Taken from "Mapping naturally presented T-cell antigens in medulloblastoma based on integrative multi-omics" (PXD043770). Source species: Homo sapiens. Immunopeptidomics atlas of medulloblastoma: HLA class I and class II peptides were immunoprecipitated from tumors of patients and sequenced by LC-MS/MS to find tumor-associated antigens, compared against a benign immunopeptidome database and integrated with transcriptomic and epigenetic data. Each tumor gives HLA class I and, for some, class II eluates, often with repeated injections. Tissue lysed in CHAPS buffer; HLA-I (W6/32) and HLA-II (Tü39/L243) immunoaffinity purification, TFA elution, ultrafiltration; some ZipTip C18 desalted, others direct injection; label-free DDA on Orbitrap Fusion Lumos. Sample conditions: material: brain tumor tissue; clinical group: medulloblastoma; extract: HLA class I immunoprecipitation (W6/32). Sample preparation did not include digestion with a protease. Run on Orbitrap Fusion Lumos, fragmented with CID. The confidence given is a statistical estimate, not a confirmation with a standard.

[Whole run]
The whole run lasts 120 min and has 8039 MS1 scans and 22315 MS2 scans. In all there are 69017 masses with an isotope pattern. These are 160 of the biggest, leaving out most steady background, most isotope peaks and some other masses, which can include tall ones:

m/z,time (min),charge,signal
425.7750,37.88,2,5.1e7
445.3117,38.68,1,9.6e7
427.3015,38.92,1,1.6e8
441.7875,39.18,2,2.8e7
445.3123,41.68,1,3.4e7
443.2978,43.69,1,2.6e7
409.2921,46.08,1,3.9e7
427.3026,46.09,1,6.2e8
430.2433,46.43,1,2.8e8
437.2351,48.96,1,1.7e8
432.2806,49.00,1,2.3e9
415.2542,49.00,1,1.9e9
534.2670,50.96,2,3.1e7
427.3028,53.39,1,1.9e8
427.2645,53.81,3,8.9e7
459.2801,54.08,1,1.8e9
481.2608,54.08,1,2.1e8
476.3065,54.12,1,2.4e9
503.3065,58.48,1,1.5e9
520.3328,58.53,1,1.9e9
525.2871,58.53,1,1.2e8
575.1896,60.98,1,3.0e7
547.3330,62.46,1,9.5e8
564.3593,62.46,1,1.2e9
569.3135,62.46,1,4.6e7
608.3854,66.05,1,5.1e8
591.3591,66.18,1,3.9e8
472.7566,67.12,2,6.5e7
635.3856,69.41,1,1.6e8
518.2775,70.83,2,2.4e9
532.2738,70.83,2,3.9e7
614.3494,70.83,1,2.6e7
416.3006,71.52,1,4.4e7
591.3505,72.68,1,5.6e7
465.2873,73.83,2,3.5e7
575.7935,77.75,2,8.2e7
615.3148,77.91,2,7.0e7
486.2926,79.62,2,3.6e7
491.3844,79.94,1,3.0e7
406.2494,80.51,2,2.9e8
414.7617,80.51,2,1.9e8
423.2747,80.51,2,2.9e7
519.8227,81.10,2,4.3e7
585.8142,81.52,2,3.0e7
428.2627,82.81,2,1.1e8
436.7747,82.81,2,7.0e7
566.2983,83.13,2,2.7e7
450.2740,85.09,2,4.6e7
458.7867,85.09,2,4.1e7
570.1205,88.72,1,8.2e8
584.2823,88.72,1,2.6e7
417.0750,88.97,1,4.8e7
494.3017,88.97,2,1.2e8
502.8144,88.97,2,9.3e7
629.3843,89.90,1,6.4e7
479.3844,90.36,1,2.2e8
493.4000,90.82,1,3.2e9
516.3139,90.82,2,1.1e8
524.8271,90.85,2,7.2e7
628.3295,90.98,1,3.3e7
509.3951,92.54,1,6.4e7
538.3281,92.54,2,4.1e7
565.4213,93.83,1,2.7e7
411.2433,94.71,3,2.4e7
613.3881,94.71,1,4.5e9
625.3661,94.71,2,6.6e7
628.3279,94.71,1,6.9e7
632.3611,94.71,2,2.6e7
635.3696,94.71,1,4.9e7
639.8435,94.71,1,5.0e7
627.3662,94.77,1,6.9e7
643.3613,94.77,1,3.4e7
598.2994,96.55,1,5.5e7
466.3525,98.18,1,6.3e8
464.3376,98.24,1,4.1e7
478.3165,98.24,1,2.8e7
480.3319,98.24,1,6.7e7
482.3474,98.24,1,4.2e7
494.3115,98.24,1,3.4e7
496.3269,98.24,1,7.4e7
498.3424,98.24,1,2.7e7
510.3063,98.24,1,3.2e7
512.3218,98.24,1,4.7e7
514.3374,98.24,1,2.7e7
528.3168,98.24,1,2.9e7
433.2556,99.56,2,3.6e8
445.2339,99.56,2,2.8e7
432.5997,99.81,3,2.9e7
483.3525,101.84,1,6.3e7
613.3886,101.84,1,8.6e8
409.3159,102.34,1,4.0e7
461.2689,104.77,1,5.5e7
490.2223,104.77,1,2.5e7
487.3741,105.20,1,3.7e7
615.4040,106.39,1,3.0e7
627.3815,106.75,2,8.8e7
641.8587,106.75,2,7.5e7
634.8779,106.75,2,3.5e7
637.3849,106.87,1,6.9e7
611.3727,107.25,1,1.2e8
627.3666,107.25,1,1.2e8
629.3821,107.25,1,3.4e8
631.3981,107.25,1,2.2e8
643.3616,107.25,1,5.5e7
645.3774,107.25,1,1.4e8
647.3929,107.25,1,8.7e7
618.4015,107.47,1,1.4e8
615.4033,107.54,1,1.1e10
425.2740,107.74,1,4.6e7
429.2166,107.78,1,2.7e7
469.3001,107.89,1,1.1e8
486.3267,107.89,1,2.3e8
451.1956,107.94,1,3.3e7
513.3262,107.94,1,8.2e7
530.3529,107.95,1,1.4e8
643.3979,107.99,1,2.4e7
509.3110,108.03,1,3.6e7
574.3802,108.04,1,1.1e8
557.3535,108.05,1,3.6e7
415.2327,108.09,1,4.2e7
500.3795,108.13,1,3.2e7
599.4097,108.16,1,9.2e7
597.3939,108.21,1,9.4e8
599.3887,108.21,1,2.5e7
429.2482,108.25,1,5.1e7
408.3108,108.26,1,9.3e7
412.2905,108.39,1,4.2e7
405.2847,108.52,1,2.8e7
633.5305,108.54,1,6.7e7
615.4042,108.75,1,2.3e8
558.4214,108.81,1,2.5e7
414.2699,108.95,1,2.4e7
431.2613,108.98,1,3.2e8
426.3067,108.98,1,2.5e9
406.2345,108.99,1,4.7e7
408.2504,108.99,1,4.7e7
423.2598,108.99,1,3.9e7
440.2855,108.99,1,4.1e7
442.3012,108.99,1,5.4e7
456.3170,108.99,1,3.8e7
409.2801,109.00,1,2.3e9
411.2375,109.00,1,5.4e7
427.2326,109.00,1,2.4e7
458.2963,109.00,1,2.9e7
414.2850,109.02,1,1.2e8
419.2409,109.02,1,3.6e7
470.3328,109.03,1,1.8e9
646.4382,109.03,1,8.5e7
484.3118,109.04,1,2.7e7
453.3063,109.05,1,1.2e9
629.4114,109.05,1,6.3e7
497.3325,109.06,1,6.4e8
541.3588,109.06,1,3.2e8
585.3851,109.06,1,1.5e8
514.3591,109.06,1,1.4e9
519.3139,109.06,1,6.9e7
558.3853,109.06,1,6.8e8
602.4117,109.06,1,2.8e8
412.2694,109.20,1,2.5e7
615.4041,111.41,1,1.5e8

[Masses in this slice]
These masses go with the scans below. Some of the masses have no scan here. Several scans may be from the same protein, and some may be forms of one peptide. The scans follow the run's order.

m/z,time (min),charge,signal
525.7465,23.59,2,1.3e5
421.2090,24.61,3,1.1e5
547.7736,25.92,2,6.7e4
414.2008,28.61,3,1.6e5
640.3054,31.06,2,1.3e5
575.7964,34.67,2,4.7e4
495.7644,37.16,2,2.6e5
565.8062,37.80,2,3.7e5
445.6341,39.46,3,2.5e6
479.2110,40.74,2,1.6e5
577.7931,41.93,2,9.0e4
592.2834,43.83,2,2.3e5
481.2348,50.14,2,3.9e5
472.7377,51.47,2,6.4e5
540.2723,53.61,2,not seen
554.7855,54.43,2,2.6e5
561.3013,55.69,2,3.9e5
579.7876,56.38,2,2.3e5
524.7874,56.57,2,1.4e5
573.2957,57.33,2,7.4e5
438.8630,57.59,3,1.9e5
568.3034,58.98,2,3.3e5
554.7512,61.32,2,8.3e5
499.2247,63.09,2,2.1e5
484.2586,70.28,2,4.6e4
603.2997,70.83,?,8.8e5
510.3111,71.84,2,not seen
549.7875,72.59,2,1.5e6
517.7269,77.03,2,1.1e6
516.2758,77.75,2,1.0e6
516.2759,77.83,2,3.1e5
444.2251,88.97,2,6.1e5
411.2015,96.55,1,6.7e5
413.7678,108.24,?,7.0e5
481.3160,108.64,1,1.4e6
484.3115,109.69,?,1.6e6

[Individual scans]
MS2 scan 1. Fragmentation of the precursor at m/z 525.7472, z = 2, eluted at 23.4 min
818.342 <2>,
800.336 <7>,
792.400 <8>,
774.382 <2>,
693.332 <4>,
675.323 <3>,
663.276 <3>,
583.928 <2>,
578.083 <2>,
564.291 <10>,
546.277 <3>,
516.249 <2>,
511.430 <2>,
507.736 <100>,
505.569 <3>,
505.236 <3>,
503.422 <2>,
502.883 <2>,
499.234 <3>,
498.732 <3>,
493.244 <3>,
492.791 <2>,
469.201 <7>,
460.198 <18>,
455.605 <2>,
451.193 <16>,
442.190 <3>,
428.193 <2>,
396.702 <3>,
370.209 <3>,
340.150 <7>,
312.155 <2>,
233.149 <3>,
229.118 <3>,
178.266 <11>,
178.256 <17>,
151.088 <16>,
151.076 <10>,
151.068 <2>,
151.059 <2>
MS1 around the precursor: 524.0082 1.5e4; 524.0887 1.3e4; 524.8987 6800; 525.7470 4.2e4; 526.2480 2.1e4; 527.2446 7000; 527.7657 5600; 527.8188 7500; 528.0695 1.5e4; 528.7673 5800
Proposed sequence: EEVEGHHTI (prob. 99%)
From: Electrogenic sodium bicarbonate cotransporter 1 (SLC4A4, Q9Y6R1)
Explained peaks: 233.15: y2+, 340.15: b3-H2O+, 370.21: y3+, 396.70: y7++, 451.19: b8-H2O++, 460.20: b8++, 546.28: y5-H2O+, 564.29: y5+, 663.28: b6-H2O+, 675.32: y6-H2O+, 693.33: y6+, 774.38: y7-H2O+, 792.40: y7+, 800.34: b7-H2O+, 818.34: b7+

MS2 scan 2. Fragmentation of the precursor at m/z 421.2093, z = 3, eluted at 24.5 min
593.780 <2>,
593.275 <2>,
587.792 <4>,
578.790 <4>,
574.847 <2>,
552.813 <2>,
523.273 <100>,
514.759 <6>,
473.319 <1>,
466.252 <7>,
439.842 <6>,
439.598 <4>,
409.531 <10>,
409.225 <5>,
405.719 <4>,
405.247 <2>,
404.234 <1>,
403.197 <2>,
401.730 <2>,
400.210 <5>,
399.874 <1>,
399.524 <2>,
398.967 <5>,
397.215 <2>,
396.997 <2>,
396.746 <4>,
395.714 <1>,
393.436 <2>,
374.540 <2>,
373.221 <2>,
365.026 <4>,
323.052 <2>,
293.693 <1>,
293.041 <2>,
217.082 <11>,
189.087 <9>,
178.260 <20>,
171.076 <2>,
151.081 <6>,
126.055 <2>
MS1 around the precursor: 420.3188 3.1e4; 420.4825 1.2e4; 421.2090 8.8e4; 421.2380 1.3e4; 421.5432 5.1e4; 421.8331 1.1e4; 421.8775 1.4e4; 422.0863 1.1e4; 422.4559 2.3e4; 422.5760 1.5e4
Proposed sequence: SENESEAARRI (prob. 99%)
From: Vacuolar protein sorting-associated protein 4B (VPS4B, O75351)
Explained peaks: 189.09: a2+, 217.08: b2+, 293.69: y5++, 401.73: y7++, 466.25: y8++, 514.76: y9-NH3++, 523.27: y9++, 578.79: y10-H2O++, 587.79: y10++

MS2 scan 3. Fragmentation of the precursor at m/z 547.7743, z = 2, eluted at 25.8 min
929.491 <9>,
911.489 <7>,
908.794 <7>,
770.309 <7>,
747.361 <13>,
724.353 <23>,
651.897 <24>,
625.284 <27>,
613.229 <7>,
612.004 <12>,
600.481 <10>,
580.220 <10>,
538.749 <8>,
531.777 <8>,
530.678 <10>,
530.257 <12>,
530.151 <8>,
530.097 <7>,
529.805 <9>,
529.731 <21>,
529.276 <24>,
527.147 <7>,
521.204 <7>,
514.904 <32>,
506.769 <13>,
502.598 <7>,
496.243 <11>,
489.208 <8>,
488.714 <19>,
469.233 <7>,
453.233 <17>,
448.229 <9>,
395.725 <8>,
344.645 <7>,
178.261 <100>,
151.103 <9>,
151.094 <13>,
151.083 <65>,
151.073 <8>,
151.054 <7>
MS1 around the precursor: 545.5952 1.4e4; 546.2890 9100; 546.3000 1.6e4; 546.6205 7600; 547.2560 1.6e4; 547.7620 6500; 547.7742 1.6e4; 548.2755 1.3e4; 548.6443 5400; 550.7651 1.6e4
Proposed sequence: QEIVETTKM[Oxidation] (prob. 99%)
From: Probable ATP-dependent RNA helicase DHX37 (DHX37, Q8IY37)
Explained peaks: 453.23: b4-NH3+, 496.24: y4+, 625.28: y5+, 724.35: y6+, 911.49: b8-H2O+, 929.49: b8+

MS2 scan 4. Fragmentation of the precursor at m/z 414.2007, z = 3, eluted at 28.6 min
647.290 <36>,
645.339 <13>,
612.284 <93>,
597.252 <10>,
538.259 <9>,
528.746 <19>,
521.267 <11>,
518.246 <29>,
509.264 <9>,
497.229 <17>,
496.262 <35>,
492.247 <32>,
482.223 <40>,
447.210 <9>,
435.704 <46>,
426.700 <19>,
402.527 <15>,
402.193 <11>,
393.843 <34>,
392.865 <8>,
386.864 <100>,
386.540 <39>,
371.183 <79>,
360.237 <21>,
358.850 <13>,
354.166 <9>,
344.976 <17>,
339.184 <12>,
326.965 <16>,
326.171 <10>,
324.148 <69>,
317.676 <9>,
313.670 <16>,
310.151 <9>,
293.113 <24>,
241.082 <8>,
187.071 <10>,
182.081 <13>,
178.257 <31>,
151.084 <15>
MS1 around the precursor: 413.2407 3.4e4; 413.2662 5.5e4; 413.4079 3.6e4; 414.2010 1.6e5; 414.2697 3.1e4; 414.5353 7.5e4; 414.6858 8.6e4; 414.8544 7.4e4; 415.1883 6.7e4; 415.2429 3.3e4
Proposed sequence: QEIEDKM[Oxidation]KGF (prob. 99%)
From: Uncharacterized protein C8orf76 (C8orf76, Q96K31) (or a close relative)
Explained peaks: 241.08: b2-NH3+, 313.67: y5++, 339.18: y6-CH4SO++, 354.17: b3-NH3+, 371.18: y6++, 392.87: p-CH4SO+++, 426.70: y7-H2O++, 435.70: y7++, 482.22: b4-H2O+, 492.25: y8++, 538.26: b9++, 597.25: b5-H2O+

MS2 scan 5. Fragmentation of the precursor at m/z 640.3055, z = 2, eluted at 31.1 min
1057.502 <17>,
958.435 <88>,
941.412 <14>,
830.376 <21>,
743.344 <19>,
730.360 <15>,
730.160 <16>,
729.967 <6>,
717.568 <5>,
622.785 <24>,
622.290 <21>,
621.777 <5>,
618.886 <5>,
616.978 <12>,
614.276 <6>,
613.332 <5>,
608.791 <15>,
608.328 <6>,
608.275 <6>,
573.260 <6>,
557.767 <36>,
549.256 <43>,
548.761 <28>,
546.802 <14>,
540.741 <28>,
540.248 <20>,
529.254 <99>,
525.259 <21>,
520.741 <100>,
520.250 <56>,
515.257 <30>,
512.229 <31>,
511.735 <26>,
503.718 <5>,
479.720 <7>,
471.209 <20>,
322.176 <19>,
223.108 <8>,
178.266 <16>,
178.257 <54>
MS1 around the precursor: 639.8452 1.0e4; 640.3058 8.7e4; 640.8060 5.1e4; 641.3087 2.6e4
Proposed sequence: TEQRNNSQVGF (prob. 99%)
From: Selenocysteine insertion sequence-binding protein 2-like (SECISBP2L, Q93073)
Explained peaks: 223.11: y2+, 322.18: y3+, 471.21: b8-NH3++, 479.72: b8++, 515.26: b4+, 520.74: b9-NH3++, 525.26: y9++, 529.25: b9++, 548.76: b10-H2O++, 549.26: b10-NH3++, 557.77: b10++, 743.34: b6+, 830.38: b7+, 941.41: b8-NH3+, 958.44: b8+, 1057.50: b9+

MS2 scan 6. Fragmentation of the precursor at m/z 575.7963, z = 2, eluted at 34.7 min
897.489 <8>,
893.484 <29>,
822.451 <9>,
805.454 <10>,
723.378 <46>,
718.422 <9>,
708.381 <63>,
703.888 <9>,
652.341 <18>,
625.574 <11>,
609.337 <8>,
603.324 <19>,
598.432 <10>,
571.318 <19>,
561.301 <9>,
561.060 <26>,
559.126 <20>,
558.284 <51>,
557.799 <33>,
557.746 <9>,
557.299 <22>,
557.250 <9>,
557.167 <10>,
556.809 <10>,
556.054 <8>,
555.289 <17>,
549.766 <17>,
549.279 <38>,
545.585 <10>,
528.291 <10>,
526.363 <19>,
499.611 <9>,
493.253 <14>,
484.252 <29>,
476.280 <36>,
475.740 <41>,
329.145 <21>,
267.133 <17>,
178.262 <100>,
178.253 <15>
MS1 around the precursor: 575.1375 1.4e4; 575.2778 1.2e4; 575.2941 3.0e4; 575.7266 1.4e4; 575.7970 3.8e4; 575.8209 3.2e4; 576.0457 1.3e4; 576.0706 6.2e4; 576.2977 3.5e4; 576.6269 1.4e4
Proposed sequence: QEAVARQTTF (prob. 99%)
From: Oxysterol-binding protein-related protein 5 (OSBPL5, Q9H0X9)
Explained peaks: 267.13: y2+, 329.15: b3+, 484.25: b9-H2O++, 493.25: b9++, 652.34: y5+, 723.38: y6+, 822.45: y7+, 893.48: y8+

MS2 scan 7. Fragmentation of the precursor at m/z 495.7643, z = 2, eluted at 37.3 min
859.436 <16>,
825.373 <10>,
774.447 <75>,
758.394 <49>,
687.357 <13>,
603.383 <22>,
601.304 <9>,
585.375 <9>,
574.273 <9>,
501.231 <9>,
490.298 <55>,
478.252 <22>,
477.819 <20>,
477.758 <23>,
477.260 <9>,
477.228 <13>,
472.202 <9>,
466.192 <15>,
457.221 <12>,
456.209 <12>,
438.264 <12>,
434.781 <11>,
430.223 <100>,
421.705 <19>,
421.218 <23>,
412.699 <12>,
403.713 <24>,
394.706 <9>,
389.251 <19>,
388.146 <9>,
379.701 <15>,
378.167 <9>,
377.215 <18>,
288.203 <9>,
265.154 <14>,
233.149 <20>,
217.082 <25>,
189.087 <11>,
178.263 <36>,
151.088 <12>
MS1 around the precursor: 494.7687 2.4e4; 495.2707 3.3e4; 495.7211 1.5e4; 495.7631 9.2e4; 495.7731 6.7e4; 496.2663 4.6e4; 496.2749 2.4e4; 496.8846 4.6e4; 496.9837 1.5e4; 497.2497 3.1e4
Proposed sequence: SEGNITTRI (prob. 99%)
From: Homeobox protein cut-like 1 (CUX1, P39880)
Explained peaks: 189.09: a2+, 217.08: b2+, 288.20: y2+, 388.15: b4+, 389.25: y3+, 421.71: b8-NH3++, 490.30: y4+, 501.23: b5+, 585.38: y5-H2O+, 603.38: y5+, 774.45: y7+

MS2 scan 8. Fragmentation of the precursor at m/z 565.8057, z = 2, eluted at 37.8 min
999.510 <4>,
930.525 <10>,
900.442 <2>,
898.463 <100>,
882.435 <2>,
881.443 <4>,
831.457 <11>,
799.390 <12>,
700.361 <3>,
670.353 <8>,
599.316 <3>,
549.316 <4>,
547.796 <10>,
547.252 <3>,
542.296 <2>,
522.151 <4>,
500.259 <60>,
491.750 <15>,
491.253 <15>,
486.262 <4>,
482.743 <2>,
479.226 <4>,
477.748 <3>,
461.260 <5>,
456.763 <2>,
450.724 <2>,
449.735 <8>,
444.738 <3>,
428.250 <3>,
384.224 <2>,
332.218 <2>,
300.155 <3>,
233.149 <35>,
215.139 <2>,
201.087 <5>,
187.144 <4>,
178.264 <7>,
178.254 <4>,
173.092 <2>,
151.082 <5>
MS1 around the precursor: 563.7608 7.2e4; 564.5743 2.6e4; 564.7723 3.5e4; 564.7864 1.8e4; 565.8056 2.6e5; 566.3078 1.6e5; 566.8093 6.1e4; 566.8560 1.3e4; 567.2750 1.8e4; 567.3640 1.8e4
Proposed sequence: AEVKNQEVTI (prob. 99%)
From: Homeobox protein cut-like 1 (CUX1, P39880)
Explained peaks: 173.09: a2+, 201.09: b2+, 215.14: y2-H2O+, 233.15: y2+, 300.16: b3+, 332.22: y3+, 428.25: b4+, 449.74: b8++, 456.76: y8-H2O++, 461.26: y4+, 491.25: b9-H2O++, 491.75: b9-NH3++, 500.26: b9++, 542.30: b5+, 670.35: b6+, 799.39: b7+, 831.46: y7+, 881.44: b8-NH3+, 898.46: b8+, 930.53: y8+, 999.51: b9+

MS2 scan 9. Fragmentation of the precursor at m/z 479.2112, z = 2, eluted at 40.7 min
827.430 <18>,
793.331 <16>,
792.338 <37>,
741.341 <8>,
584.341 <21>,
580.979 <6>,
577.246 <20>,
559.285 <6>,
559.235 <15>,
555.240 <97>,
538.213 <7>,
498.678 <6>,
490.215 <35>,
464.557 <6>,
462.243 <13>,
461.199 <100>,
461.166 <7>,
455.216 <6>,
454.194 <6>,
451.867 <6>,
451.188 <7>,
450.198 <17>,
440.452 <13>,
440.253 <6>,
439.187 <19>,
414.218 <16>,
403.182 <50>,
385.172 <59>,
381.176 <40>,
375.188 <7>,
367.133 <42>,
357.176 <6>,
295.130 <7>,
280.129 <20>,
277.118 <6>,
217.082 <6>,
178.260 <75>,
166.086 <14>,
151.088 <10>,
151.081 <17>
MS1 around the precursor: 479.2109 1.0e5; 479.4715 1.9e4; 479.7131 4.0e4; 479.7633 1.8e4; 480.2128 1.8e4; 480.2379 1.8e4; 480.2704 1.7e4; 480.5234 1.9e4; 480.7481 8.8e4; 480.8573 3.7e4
Proposed sequence: SESVSSTNF (prob. 99%)
From: E3 ubiquitin-protein ligase RNF103 (RNF103, O00237)
Explained peaks: 166.09: y1+, 217.08: b2+, 280.13: y2+, 375.19: a4+, 381.18: y3+, 385.17: b4-H2O+, 403.18: b4+, 450.20: y4-H2O+, 490.22: b5+, 538.21: y5-NH3+, 555.24: y5+, 559.24: b6-H2O+, 577.25: b6+, 741.34: y7+, 792.34: b8+

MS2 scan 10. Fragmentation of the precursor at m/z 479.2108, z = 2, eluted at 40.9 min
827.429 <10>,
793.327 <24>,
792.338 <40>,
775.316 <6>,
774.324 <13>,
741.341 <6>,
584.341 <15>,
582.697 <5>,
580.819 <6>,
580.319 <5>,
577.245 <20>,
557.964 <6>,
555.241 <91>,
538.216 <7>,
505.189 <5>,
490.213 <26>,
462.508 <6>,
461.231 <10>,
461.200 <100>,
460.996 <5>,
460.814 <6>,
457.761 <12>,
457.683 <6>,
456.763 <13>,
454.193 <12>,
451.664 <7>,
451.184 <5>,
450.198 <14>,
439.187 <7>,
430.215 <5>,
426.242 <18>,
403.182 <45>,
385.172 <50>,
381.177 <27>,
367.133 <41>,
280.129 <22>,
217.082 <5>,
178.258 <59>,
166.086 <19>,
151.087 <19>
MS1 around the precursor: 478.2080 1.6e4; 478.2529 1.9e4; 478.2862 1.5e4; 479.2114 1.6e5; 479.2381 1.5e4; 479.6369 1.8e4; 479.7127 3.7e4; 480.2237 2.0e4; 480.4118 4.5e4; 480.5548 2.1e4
The same precursor as scan 9 and at about the same time. The peaks in common include that scan's b5+, b6+, b8+, y1+, y2+, y3+, y5+ and y7+.
Proposed sequence: SESVSSTNF (prob. 99%)
From: E3 ubiquitin-protein ligase RNF103 (RNF103, O00237)
Explained peaks: 166.09: y1+, 217.08: b2+, 280.13: y2+, 381.18: y3+, 385.17: b4-H2O+, 403.18: b4+, 450.20: y4-H2O+, 451.18: y4-NH3+, 490.21: b5+, 538.22: y5-NH3+, 555.24: y5+, 577.25: b6+, 741.34: y7+, 774.32: b8-H2O+, 775.32: b8-NH3+, 792.34: b8+

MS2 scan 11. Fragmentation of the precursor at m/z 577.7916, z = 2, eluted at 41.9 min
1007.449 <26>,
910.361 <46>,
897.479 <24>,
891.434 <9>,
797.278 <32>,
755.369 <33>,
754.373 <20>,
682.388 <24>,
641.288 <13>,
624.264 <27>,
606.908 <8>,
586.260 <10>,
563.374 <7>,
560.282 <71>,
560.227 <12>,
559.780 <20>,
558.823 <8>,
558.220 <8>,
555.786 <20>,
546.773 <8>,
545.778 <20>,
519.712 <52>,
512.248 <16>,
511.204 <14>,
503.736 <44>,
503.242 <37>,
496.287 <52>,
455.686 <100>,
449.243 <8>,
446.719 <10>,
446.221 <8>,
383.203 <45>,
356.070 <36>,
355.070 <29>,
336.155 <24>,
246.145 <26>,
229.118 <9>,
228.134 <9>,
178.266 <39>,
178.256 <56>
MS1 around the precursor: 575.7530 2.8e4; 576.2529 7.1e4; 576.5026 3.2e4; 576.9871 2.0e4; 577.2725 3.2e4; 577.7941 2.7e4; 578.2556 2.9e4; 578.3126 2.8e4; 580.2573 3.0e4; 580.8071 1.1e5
Proposed sequence: QESQSVIHNL (prob. 99%)
From: Protein transport protein Sec24D (SEC24D, O94855)
Explained peaks: 228.13: y2-H2O+, 229.12: y2-NH3+, 246.15: y2+, 383.20: y3+, 446.22: b8-H2O++, 449.24: y8++, 496.29: y4+, 503.24: b9-H2O++, 503.74: b9-NH3++, 512.25: b9++, 560.23: b5+, 641.29: b6-H2O+, 682.39: y6+, 754.37: b7-H2O+, 891.43: b8-H2O+, 897.48: y8+

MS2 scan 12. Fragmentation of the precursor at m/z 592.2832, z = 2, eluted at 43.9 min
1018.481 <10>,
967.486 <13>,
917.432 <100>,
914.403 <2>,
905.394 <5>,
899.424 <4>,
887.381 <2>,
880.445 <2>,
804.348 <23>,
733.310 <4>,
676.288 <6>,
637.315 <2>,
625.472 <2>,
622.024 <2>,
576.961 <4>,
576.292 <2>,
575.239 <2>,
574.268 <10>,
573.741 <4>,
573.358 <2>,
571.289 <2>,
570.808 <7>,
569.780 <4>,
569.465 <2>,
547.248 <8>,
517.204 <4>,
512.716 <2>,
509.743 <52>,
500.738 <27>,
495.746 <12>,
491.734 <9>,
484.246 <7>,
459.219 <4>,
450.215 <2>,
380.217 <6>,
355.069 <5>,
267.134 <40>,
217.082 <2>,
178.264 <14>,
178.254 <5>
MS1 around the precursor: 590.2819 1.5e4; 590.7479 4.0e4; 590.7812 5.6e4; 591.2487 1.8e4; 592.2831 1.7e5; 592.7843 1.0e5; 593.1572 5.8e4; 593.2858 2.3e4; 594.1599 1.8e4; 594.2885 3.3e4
Proposed sequence: SESSREGAITF (prob. 99%)
From: Signal transducer and activator of transcription 1-alpha/beta (STAT1, P42224)
Explained peaks: 217.08: b2+, 267.13: y2+, 380.22: y3+, 450.22: b9-H2O++, 459.22: b9++, 484.25: y9++, 500.74: b10-H2O++, 509.74: b10++, 547.25: b5+, 637.32: y6+, 676.29: b6+, 733.31: b7+, 804.35: b8+, 880.45: y8+, 899.42: b9-H2O+, 917.43: b9+, 967.49: y9+, 1018.48: b10+

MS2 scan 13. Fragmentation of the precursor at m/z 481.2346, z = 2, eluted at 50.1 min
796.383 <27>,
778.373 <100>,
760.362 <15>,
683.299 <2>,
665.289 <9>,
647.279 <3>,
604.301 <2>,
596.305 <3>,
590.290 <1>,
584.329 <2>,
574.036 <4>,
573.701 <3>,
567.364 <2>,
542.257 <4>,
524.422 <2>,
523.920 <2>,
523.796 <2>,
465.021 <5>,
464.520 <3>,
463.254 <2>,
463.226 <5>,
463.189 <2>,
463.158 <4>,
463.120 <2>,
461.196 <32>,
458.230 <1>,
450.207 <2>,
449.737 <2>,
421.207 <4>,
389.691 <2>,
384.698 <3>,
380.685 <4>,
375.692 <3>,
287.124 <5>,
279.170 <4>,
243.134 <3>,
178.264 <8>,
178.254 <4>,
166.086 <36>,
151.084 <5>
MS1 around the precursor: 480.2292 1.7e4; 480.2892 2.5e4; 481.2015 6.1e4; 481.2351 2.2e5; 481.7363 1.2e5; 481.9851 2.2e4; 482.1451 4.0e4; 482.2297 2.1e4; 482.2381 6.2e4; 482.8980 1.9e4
Proposed sequence: IENPGDGLF (prob. 25%)
Explained peaks: 166.09: y1+, 243.13: b2+, 279.17: y2+, 665.29: b7-H2O+, 683.30: b7+, 778.37: b8-H2O+, 796.38: b8+

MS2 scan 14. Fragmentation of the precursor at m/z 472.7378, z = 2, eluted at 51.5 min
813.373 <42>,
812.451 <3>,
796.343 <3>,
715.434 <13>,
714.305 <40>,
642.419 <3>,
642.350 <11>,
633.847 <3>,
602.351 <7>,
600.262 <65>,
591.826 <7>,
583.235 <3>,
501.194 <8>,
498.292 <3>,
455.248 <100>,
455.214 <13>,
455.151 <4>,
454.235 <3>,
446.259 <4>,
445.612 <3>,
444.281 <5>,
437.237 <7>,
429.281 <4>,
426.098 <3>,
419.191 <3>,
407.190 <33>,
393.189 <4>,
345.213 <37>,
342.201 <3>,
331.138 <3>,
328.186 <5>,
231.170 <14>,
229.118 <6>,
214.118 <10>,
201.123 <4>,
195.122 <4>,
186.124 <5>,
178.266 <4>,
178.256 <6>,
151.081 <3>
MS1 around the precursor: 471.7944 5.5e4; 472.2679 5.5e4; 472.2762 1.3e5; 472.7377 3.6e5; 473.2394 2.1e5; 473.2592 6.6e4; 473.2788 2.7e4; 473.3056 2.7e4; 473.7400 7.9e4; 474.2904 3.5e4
Proposed sequence: DEQQVNVL (prob. 99%)
From: DNA-binding protein inhibitor ID-1 (ID1, P41134)
Explained peaks: 186.12: int(VN-CO), 214.12: int(VN), 231.17: y2+, 328.19: y3-NH3+, 345.21: y3+, 444.28: y4+, 501.19: b4+, 583.24: b5-NH3+, 600.26: b5+, 714.31: b6+, 796.34: b7-NH3+, 813.37: b7+

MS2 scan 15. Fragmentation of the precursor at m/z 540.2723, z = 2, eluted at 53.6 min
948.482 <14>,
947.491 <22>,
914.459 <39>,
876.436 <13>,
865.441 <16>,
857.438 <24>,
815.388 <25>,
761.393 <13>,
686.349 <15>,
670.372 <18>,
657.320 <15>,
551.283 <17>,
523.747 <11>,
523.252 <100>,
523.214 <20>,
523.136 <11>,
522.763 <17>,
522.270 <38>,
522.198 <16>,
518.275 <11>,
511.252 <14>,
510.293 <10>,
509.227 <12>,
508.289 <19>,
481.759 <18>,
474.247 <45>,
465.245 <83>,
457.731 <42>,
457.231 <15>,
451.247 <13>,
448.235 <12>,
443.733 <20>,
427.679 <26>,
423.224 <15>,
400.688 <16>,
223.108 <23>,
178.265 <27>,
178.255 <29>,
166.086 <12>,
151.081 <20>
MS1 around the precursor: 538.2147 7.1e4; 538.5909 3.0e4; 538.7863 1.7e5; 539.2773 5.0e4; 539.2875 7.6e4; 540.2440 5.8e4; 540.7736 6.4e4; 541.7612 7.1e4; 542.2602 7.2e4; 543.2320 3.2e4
Proposed sequence: IETGQQTVGF (prob. 90%)
From: Guanine nucleotide-binding protein G(I)/G(S)/G(T) subunit beta-2 (GNB2, P62879)
Explained peaks: 166.09: y1+, 223.11: y2+, 423.22: y4+, 511.25: b5-H2O+, 551.28: y5+, 657.32: b6+, 857.44: b8+, 914.46: b9+

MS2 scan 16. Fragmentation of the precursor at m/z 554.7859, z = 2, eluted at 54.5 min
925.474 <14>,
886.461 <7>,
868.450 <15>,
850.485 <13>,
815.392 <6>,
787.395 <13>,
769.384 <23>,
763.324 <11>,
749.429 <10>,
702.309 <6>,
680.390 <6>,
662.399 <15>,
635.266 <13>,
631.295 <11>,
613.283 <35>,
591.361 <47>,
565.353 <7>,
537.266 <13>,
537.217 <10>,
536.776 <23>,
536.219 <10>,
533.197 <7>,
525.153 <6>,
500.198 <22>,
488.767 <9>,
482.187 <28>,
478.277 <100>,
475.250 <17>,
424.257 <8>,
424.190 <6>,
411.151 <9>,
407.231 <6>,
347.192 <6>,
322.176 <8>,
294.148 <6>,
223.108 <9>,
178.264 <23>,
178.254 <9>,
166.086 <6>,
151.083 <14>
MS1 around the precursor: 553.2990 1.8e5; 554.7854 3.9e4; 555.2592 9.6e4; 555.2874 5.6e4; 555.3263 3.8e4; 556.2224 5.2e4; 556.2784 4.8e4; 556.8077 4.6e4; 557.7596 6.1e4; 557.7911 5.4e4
Proposed sequence: EETSAIRVGF (prob. 99%)
From: Protein transport protein Sec24D (SEC24D, O94855)
Explained peaks: 166.09: y1+, 223.11: y2+, 322.18: y3+, 478.28: y4+, 500.20: b5-H2O+, 591.36: y5+, 613.28: b6-H2O+, 631.30: b6+, 662.40: y6+, 749.43: y7+, 769.38: b7-H2O+, 787.40: b7+, 850.49: y8+, 868.45: b8-H2O+, 886.46: b8+, 925.47: b9-H2O+

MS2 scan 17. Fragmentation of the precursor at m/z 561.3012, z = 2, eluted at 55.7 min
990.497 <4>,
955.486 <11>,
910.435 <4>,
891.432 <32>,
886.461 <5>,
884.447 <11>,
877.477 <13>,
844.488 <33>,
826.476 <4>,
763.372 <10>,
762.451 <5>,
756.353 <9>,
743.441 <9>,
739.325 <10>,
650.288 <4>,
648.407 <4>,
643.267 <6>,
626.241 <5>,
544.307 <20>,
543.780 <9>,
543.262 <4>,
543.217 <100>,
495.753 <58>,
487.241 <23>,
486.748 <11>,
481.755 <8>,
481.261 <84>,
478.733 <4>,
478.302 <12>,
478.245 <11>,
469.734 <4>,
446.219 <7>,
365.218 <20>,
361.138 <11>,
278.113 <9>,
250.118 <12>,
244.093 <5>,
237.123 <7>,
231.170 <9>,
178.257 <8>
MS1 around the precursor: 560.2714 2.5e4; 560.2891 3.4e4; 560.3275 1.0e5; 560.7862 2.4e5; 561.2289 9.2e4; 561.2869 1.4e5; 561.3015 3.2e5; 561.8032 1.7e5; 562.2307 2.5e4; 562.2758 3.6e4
Proposed sequence: NYTDRIQVL (prob. 99%)
From: 3',5'-cyclic-AMP phosphodiesterase 4B (PDE4B, Q07343)
Explained peaks: 231.17: y2+, 250.12: a2+, 278.11: b2+, 446.22: b7++, 486.75: b8-H2O++, 487.24: b8-NH3++, 495.75: b8++, 650.29: b5+, 743.44: y6+, 763.37: b6+, 826.48: y7-H2O+, 844.49: y7+, 891.43: b7+, 990.50: b8+
Probable co-eluting peptide: NEDNGIIKAF [z=2] - 237.12: y2+, 244.09: b2+, 365.22: y3+, 478.30: y4+, 643.27: b6+, 648.41: y6+, 756.35: b7+, 762.45: y7+, 877.48: y8+, 884.45: b8+, 955.49: b9+

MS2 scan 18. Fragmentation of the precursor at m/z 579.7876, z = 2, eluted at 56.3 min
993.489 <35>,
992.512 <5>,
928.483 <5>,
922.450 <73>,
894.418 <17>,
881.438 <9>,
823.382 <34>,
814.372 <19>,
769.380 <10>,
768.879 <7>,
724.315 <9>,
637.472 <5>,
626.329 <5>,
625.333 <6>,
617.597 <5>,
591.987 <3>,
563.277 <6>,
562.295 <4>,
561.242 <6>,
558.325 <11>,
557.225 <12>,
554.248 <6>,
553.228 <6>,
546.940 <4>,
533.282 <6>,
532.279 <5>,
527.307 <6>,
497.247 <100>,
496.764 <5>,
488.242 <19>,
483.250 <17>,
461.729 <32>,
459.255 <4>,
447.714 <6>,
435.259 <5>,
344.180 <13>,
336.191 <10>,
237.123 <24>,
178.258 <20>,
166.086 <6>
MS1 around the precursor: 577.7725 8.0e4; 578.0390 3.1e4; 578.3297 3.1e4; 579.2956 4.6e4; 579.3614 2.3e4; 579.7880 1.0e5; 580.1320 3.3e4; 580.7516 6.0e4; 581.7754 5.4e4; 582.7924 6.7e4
Proposed sequence: TEKDSYVVAF (prob. 99%)
From: RNA-binding protein RO60 (RO60, P10155)
Explained peaks: 166.09: y1+, 237.12: y2+, 336.19: y3+, 435.26: y4+, 461.73: b8++, 488.24: b9-H2O++, 497.25: b9++, 724.32: b6+, 823.38: b7+, 922.45: b8+, 928.48: y8+, 993.49: b9+

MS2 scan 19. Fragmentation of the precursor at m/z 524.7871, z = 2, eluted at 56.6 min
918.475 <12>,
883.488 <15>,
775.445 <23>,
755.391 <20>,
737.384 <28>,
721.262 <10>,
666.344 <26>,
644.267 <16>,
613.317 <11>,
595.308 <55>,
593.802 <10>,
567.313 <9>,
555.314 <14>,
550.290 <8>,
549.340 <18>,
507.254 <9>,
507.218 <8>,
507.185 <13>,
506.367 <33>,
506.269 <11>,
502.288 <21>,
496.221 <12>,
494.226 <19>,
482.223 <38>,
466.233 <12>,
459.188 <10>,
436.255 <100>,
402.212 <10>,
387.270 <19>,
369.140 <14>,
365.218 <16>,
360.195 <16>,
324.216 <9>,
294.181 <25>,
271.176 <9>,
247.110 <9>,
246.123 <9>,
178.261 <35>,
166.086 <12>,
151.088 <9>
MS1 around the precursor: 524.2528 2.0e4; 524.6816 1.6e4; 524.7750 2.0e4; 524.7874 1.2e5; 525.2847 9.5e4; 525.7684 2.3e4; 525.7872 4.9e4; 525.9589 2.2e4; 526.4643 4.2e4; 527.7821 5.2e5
Proposed sequence: EEQLIAAKF (prob. 99%)
From: Bifunctional phosphoribosylaminoimidazole carboxylase/phosphoribosylaminoimidazole succinocarboxamide synthetase (PAICS, P22234)
Explained peaks: 166.09: y1+, 271.18: int(AAK), 294.18: y2+, 365.22: y3+, 369.14: b3-H2O+, 436.26: y4+, 482.22: b4-H2O+, 549.34: y5+, 595.31: b5-H2O+, 613.32: b5+, 666.34: b6-H2O+, 737.38: b7-H2O+, 755.39: b7+, 883.49: b8+

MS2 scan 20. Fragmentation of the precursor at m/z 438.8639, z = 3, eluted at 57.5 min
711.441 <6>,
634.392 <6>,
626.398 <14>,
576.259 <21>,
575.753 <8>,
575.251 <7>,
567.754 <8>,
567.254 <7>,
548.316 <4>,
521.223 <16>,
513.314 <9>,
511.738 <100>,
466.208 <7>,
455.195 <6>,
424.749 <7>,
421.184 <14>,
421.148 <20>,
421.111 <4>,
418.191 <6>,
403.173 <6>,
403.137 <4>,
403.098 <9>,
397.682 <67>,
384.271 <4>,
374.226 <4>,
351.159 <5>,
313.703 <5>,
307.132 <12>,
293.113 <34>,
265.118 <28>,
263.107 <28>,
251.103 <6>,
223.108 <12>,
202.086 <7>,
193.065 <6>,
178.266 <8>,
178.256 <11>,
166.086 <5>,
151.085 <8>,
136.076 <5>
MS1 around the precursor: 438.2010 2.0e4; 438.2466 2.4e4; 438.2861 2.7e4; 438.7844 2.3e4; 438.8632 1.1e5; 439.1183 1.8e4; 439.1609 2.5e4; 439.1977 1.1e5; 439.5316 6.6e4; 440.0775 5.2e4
Proposed sequence: YEIDGRDYHF (prob. 99%)
From: Disks large homolog 4 (DLG4, P78352)
Explained peaks: 136.08: immonium Y, 166.09: y1+, 265.12: a2+, 293.11: b2+, 397.68: y6++, 455.20: y7++, 466.21: y3+, 511.74: y8++, 521.22: b4+, 567.25: y9-H2O++, 567.75: y9-H2O++ 13C, 575.25: b9++, 575.75: b9++ 13C, 576.26: y9++

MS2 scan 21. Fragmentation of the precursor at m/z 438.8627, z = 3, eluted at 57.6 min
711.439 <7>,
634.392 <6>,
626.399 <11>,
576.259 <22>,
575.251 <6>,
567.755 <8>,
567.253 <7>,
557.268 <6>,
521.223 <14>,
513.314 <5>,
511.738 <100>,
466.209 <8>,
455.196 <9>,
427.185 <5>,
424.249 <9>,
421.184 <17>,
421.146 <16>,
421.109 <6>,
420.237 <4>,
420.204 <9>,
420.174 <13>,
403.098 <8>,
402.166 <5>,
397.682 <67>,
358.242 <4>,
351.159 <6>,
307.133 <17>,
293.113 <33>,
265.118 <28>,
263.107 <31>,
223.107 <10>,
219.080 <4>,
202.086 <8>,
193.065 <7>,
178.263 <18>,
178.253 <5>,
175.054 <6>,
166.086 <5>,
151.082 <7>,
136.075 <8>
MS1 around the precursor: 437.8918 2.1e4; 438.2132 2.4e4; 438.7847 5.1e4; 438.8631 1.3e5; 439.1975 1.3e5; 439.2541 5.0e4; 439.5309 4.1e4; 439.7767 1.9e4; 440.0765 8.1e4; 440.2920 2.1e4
Same precursor as scan 20 and at about the same time. Recurring here: scan 20's b4+, b9++, y1+, y3+, y6++, y7++, y8++ and y9++.
Proposed sequence: YEIDGRDYHF (prob. 99%)
From: Disks large homolog 4 (DLG4, P78352)
Explained peaks: 136.08: immonium Y, 166.09: y1+, 265.12: a2+, 293.11: b2+, 397.68: y6++, 455.20: y7++, 466.21: y3+, 511.74: y8++, 521.22: b4+, 567.25: y9-H2O++, 567.76: y9-H2O++ 13C, 575.25: b9++, 576.26: y9++

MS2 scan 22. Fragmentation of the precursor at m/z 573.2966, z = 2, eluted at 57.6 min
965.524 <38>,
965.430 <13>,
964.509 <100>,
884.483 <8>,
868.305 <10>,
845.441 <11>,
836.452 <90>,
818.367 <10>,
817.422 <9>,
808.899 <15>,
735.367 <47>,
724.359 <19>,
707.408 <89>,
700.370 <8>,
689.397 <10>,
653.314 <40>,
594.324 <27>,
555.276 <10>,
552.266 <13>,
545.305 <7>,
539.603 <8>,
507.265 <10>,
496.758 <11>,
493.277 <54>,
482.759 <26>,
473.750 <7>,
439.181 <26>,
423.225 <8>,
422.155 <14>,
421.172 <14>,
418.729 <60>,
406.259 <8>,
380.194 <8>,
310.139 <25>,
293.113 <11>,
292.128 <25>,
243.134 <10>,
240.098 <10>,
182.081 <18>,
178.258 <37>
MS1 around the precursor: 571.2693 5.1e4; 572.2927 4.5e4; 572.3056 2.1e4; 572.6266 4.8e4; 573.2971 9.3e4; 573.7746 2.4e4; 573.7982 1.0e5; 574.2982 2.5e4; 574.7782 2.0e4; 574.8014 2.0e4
Proposed sequence: HEIITLEQY (prob. 99%)
From: Sister chromatid cohesion protein PDS5 homolog B (PDS5B, Q9NTI5)
Explained peaks: 182.08: y1+, 243.13: int(EI), 292.13: y2-H2O+, 293.11: y2-NH3+, 310.14: y2+, 380.19: b3+, 418.73: b7++, 421.17: y3-H2O+, 422.16: y3-NH3+, 439.18: y3+, 473.75: b8-H2O++, 482.76: b8++, 493.28: b4+, 552.27: y4+, 594.32: b5+, 653.31: y5+, 689.40: b6-H2O+, 707.41: b6+, 836.45: b7+, 964.51: b8+

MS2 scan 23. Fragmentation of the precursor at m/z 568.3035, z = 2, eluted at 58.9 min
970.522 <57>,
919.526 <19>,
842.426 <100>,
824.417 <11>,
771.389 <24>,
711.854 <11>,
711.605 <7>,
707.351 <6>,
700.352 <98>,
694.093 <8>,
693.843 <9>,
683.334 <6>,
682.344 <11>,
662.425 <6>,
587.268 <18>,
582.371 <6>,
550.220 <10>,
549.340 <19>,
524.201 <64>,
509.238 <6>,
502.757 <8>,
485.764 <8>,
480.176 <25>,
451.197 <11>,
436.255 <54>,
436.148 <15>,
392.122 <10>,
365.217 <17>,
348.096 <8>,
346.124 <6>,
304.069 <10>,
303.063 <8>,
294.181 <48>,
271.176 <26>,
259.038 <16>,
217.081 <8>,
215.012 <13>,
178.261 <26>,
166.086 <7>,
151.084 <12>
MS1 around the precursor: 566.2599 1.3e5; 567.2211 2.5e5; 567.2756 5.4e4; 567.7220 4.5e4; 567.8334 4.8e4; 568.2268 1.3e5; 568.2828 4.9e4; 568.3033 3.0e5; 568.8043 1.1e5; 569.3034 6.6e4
Relative to scan 19, this peptide measures about 87.03 Da heavier. Shared peaks include that scan's y1+, y2+, y3+, y4+ and y5+. Moved by the same mass: scan 19's b5+ to 700.35 (b6+ here), b7+ to 842.43 (b8+ here), b8+ to 970.52 (b9+ here).
Proposed sequence: SEEQLIAAKF (prob. 99%)
From: Bifunctional phosphoribosylaminoimidazole carboxylase/phosphoribosylaminoimidazole succinocarboxamide synthetase (PAICS, P22234)
Explained peaks: 166.09: y1+, 217.08: b2+, 271.18: int(AAK), 294.18: y2+, 346.12: b3+, 365.22: y3+, 436.26: y4+, 485.76: b9++, 549.34: y5+, 587.27: b5+, 662.43: y6+, 682.34: b6-H2O+, 700.35: b6+, 771.39: b7+, 824.42: b8-H2O+, 842.43: b8+, 919.53: y8+, 970.52: b9+

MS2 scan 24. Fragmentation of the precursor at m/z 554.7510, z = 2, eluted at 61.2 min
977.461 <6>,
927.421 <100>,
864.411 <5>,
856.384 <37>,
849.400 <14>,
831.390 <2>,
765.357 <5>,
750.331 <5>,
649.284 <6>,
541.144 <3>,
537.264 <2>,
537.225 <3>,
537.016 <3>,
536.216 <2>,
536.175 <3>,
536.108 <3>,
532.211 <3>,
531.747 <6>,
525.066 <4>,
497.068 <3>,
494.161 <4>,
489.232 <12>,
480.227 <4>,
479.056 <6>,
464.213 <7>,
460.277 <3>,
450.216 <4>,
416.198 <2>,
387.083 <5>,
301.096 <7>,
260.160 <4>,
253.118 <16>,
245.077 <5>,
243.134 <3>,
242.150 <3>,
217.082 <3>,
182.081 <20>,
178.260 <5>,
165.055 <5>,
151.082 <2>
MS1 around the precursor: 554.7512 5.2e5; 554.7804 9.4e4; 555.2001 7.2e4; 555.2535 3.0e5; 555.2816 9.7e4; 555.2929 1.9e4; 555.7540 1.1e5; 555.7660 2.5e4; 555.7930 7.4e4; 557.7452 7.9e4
Proposed sequence: DEVFHDIAY (prob. 95%)
From: Electrogenic sodium bicarbonate cotransporter 1 (SLC4A4, Q9Y6R1)
Explained peaks: 182.08: y1+, 217.08: a2+, 245.08: b2+, 253.12: y2+, 464.21: b8++, 765.36: y6+, 856.38: b7+, 927.42: b8+
Probable co-eluting peptide: DEKEFTVQI [z=2] - 260.16: y2+, 460.28: y4+, 649.28: b5+, 750.33: b6+, 849.40: b7+, 977.46: b8+

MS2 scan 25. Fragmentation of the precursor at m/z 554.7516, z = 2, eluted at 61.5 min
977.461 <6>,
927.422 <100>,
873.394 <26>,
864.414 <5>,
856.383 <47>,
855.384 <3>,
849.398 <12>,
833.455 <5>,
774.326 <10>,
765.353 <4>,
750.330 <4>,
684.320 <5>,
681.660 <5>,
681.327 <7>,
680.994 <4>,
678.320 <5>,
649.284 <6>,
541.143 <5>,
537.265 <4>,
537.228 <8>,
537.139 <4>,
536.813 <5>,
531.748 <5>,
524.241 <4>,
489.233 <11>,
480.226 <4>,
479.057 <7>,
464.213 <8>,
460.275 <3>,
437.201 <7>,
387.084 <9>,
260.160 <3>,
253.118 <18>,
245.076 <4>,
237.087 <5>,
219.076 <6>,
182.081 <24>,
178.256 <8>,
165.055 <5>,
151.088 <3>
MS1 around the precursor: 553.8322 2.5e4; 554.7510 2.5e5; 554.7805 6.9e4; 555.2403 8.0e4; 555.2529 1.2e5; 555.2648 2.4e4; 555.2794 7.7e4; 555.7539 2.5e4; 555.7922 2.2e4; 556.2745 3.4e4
Same precursor as scan 24 and at about the same time. Recurring here: scan 24's b2+, b7+, b8+, b8++, y1+, y2+ and y6+.
Proposed sequence: DEVFHDIAY (prob. 90%) / DEIFHDVAY (prob. 5%)
From: Electrogenic sodium bicarbonate cotransporter 1 (SLC4A4, Q9Y6R1)
Explained peaks, taking the likeliest candidate: 182.08: y1+, 245.08: b2+, 253.12: y2+, 464.21: b8++, 765.35: y6+, 856.38: b7+, 864.41: y7+, 927.42: b8+
Probable co-eluting peptide: DEKEFTVQI [z=2] - 260.16: y2+, 460.28: y4+, 649.28: b5+, 750.33: b6+, 849.40: b7+, 977.46: b8+

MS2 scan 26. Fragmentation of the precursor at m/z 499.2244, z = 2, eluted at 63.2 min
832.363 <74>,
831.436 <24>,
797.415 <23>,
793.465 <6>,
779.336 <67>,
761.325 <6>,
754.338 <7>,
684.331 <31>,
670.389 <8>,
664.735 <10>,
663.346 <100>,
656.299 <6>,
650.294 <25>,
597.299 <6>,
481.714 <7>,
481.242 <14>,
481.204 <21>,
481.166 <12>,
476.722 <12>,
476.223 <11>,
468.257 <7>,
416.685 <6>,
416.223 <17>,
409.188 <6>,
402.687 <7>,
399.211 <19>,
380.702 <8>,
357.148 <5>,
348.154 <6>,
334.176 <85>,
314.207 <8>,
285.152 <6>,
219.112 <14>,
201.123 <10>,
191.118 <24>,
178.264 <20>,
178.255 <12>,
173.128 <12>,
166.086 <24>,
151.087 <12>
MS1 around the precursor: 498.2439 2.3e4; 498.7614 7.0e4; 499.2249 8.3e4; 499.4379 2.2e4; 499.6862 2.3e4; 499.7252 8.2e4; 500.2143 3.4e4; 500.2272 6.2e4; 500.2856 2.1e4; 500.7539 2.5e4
Proposed sequence: AFEFHEAF (prob. 98%)
From: Trifunctional enzyme subunit beta, mitochondrial (HADHB, P55084)
Explained peaks: 166.09: y1+, 191.12: a2+, 219.11: b2+, 348.15: b3+, 416.69: b7++, 650.29: y5+, 761.33: b6+, 779.34: y6+, 832.36: b7+

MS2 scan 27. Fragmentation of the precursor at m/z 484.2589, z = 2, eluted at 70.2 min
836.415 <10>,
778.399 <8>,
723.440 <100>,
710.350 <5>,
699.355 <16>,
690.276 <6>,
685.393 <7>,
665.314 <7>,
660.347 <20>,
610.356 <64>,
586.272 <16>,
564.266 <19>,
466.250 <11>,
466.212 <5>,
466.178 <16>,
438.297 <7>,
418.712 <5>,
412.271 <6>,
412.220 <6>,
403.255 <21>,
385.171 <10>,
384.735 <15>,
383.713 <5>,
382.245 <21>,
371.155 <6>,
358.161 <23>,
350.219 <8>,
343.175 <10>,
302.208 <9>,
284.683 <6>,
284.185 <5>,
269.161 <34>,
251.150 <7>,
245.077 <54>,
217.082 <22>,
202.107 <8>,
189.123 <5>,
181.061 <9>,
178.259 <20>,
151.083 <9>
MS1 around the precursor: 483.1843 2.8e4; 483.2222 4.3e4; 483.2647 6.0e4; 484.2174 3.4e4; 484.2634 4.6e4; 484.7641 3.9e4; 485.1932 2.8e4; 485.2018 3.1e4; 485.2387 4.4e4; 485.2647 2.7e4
Proposed sequence: DELEVIHL (prob. 99%)
From: RNA-binding protein RO60 (RO60, P10155)
Explained peaks: 217.08: a2+, 245.08: b2+, 251.15: y2-H2O+, 269.16: y2+, 350.22: int(VIH), 358.16: b3+, 382.25: y3+, 418.71: b7++, 586.27: b5+, 610.36: y5+, 699.36: b6+, 723.44: y6+, 836.42: b7+

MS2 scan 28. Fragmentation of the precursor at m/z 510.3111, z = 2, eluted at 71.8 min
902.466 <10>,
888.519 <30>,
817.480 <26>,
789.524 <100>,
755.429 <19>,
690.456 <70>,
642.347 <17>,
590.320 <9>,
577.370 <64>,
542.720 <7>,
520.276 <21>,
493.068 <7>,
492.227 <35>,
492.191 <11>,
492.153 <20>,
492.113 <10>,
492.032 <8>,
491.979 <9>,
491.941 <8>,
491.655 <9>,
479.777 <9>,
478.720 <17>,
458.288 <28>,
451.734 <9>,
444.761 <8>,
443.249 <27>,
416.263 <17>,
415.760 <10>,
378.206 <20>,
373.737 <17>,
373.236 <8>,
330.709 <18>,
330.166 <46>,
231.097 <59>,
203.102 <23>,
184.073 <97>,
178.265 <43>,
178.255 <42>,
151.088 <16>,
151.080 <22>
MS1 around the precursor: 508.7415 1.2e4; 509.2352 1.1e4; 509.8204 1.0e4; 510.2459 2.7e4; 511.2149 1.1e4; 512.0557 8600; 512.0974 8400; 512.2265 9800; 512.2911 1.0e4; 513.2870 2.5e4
Proposed sequence: TEVIFKVAL (prob. 99%)
From: TBC1 domain family member 4 (TBC1D4, O60343) (or a close relative)
Explained peaks: 203.10: a2+, 231.10: b2+, 330.17: b3+, 443.25: b4+, 444.76: b8++, 577.37: y5+, 590.32: b5+, 690.46: y6+, 789.52: y7+, 817.48: b7+, 888.52: b8+
Probable co-eluting peptide: ALSEQILM[Oxidation]V [z=2] - 378.21: y3+, 642.35: b6+, 755.43: b7+, 902.47: b8+

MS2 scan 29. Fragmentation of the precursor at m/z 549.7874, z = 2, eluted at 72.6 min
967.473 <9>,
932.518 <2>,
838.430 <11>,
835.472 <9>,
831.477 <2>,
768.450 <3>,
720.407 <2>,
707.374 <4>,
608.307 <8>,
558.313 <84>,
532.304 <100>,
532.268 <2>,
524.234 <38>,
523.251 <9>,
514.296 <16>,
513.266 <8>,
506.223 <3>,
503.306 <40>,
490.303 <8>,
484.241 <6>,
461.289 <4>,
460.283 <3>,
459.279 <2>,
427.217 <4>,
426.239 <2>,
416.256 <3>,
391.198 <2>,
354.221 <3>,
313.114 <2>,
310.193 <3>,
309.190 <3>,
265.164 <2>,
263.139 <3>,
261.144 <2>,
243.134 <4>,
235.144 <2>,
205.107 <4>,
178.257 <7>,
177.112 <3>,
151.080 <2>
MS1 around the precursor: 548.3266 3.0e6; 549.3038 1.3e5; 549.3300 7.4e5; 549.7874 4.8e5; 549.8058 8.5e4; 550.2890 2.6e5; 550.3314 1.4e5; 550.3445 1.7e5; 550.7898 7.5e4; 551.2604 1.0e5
Proposed sequence: SENPLPTVEI (prob. 90%)
From: SWI/SNF-related matrix-associated actin-dependent regulator of chromatin subfamily B member 1 (SMARCB1, Q12824)
Explained peaks: 243.13: y2-H2O+, 261.14: y2+, 313.11: b3-H2O+, 427.22: int(PTVE), 523.25: b5-H2O+, 524.23: b5-NH3+, 558.31: y5+, 768.45: y7+, 838.43: b8+, 967.47: b9+

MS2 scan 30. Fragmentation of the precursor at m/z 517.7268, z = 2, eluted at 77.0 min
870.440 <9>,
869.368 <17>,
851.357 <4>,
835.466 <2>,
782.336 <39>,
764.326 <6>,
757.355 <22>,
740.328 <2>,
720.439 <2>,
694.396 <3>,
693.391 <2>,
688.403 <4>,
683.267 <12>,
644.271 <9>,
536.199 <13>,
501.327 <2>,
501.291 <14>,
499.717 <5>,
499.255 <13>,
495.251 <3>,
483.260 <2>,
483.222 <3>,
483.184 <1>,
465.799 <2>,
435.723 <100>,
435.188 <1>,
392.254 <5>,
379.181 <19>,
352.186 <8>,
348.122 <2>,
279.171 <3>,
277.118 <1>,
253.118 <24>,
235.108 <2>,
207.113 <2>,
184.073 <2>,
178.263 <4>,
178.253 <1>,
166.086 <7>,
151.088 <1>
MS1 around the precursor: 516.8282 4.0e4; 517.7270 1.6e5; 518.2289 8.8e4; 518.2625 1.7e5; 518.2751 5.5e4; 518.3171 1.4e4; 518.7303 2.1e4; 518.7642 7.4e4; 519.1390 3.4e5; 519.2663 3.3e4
Proposed sequence: FESGDFVSF (prob. 99%)
From: Ubiquitin-like modifier-activating enzyme 1 (UBA1, P22314)
Explained peaks: 166.09: y1+, 235.11: y2-H2O+, 253.12: y2+, 277.12: b2+, 352.19: y3+, 499.26: y4+, 536.20: b5+, 683.27: b6+, 740.33: y7-H2O+, 764.33: b7-H2O+, 782.34: b7+, 851.36: b8-H2O+, 869.37: b8+
Probable co-eluting peptide: M[Oxidation]EAPAQLLF [z=2] - 279.17: y2+, 348.12: b3+, 392.25: y3+, 644.27: b6+, 688.40: y6+, 757.36: b7+, 870.44: b8+

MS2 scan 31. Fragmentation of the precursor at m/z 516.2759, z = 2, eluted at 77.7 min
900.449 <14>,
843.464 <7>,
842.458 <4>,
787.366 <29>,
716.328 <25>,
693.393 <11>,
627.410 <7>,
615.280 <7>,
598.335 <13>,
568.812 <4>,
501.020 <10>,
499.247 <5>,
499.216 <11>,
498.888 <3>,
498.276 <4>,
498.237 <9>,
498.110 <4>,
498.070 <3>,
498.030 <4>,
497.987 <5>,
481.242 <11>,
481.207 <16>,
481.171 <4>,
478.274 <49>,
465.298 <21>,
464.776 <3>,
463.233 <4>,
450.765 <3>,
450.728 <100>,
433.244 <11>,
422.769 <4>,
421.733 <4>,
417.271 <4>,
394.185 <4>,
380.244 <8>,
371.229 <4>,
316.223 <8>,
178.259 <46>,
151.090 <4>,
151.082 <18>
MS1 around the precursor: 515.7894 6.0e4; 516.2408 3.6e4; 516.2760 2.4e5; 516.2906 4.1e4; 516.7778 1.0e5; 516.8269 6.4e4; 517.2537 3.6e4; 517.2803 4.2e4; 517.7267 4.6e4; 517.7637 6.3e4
Proposed sequence: QEM[Oxidation]PLTALL (prob. 99%)
From: RNA-binding protein RO60 (RO60, P10155)
Explained peaks: 316.22: y3+, 417.27: y4+, 615.28: b5+, 627.41: y6+, 716.33: b6+, 787.37: b7+, 900.45: b8+

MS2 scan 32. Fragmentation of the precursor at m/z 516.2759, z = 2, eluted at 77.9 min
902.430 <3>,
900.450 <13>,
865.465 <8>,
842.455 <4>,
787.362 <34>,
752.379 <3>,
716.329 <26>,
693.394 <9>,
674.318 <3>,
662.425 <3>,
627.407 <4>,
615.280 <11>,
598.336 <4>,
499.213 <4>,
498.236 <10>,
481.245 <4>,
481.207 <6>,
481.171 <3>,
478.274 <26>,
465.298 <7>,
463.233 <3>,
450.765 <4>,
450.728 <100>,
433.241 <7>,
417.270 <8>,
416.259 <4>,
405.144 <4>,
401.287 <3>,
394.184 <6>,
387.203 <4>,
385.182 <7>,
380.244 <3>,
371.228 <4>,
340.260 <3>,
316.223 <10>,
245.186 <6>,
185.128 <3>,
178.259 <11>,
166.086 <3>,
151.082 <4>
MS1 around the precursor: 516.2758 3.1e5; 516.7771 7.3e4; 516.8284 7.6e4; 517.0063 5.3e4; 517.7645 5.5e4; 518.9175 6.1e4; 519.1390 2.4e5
The same precursor as scan 31 and at about the same time. The peaks in common include scan 31's b5+, b6+, b7+, b8+, y3+, y4+ and y6+.
Proposed sequence: QEM[Oxidation]PLTALL (prob. 99%)
From: RNA-binding protein RO60 (RO60, P10155)
Explained peaks: 245.19: y2+, 316.22: y3+, 405.14: b3+, 417.27: y4+, 615.28: b5+, 627.41: y6+, 716.33: b6+, 787.36: b7+, 900.45: b8+

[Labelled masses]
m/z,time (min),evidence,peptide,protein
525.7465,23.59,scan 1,EEVEGHHTI,SLC4A4
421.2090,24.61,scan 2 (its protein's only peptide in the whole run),SENESEAARRI,VPS4B (rests on one peptide)
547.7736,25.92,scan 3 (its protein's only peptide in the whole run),QEIVETTKM[Oxidation],DHX37 (rests on one peptide)
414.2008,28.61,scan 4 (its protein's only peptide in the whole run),QEIEDKM[Oxidation]KGF,C8orf76 (or a close relative) (rests on one peptide)
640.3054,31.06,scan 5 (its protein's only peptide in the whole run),TEQRNNSQVGF,SECISBP2L (rests on one peptide)
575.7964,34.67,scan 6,QEAVARQTTF,OSBPL5
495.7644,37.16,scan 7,SEGNITTRI,CUX1
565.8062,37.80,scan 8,AEVKNQEVTI,CUX1
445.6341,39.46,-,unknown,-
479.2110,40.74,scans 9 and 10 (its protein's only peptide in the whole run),SESVSSTNF,RNF103 (rests on one peptide)
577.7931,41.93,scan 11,QESQSVIHNL,SEC24D
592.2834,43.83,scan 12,SESSREGAITF,STAT1
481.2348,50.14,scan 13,IENPGDGLF (only a guess),-
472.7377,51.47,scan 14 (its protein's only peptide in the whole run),DEQQVNVL,ID1 (rests on one peptide)
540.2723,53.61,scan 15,IETGQQTVGF,GNB2
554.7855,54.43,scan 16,EETSAIRVGF,SEC24D
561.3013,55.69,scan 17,NYTDRIQVL,PDE4B
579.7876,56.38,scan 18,TEKDSYVVAF,RO60
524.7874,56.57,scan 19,EEQLIAAKF,PAICS
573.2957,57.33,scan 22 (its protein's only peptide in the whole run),HEIITLEQY,PDS5B (rests on one peptide)
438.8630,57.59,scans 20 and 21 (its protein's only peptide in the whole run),YEIDGRDYHF,DLG4 (rests on one peptide)
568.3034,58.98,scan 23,SEEQLIAAKF,PAICS
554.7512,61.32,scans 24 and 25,DEVFHDIAY,SLC4A4
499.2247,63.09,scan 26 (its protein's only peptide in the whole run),AFEFHEAF,HADHB (rests on one peptide)
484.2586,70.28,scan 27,DELEVIHL,RO60
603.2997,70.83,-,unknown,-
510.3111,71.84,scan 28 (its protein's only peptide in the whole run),TEVIFKVAL,TBC1D4 (or a close relative) (rests on one peptide)
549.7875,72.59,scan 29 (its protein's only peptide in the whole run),SENPLPTVEI,SMARCB1 (rests on one peptide)
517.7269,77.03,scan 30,FESGDFVSF,UBA1
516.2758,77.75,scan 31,QEM[Oxidation]PLTALL,RO60
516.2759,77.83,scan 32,QEM[Oxidation]PLTALL,RO60
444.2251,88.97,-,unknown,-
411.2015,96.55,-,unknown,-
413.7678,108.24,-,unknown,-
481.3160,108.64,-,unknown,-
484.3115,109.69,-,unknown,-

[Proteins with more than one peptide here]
- Scans 1, 24 and 25: 2 peptides of Electrogenic sodium bicarbonate cotransporter 1 (SLC4A4, Q9Y6R1). These scans cover residues 21-29 and 350-358 of its 1079 residues.
- Scans 7 and 8: 2 peptides of Homeobox protein cut-like 1 (CUX1, P39880). These scans cover residues 130-139 and 652-660 of its 1505 residues.
- Scans 11 and 16: 2 peptides of Protein transport protein Sec24D (SEC24D, O94855). These scans cover residues 478-487 and 530-539 of its 1032 residues.
- Scans 18, 27, 31 and 32: 3 peptides of RNA-binding protein RO60 (RO60, P10155). These scans cover residues 240-247, 274-282 and 406-415 of its 538 residues.
- Scans 19 and 23: 2 peptides of Bifunctional phosphoribosylaminoimidazole carboxylase/phosphoribosylaminoimidazole succinocarboxamide synthetase (PAICS, P22234). These scans cover residues 141-150 of its 425 residues.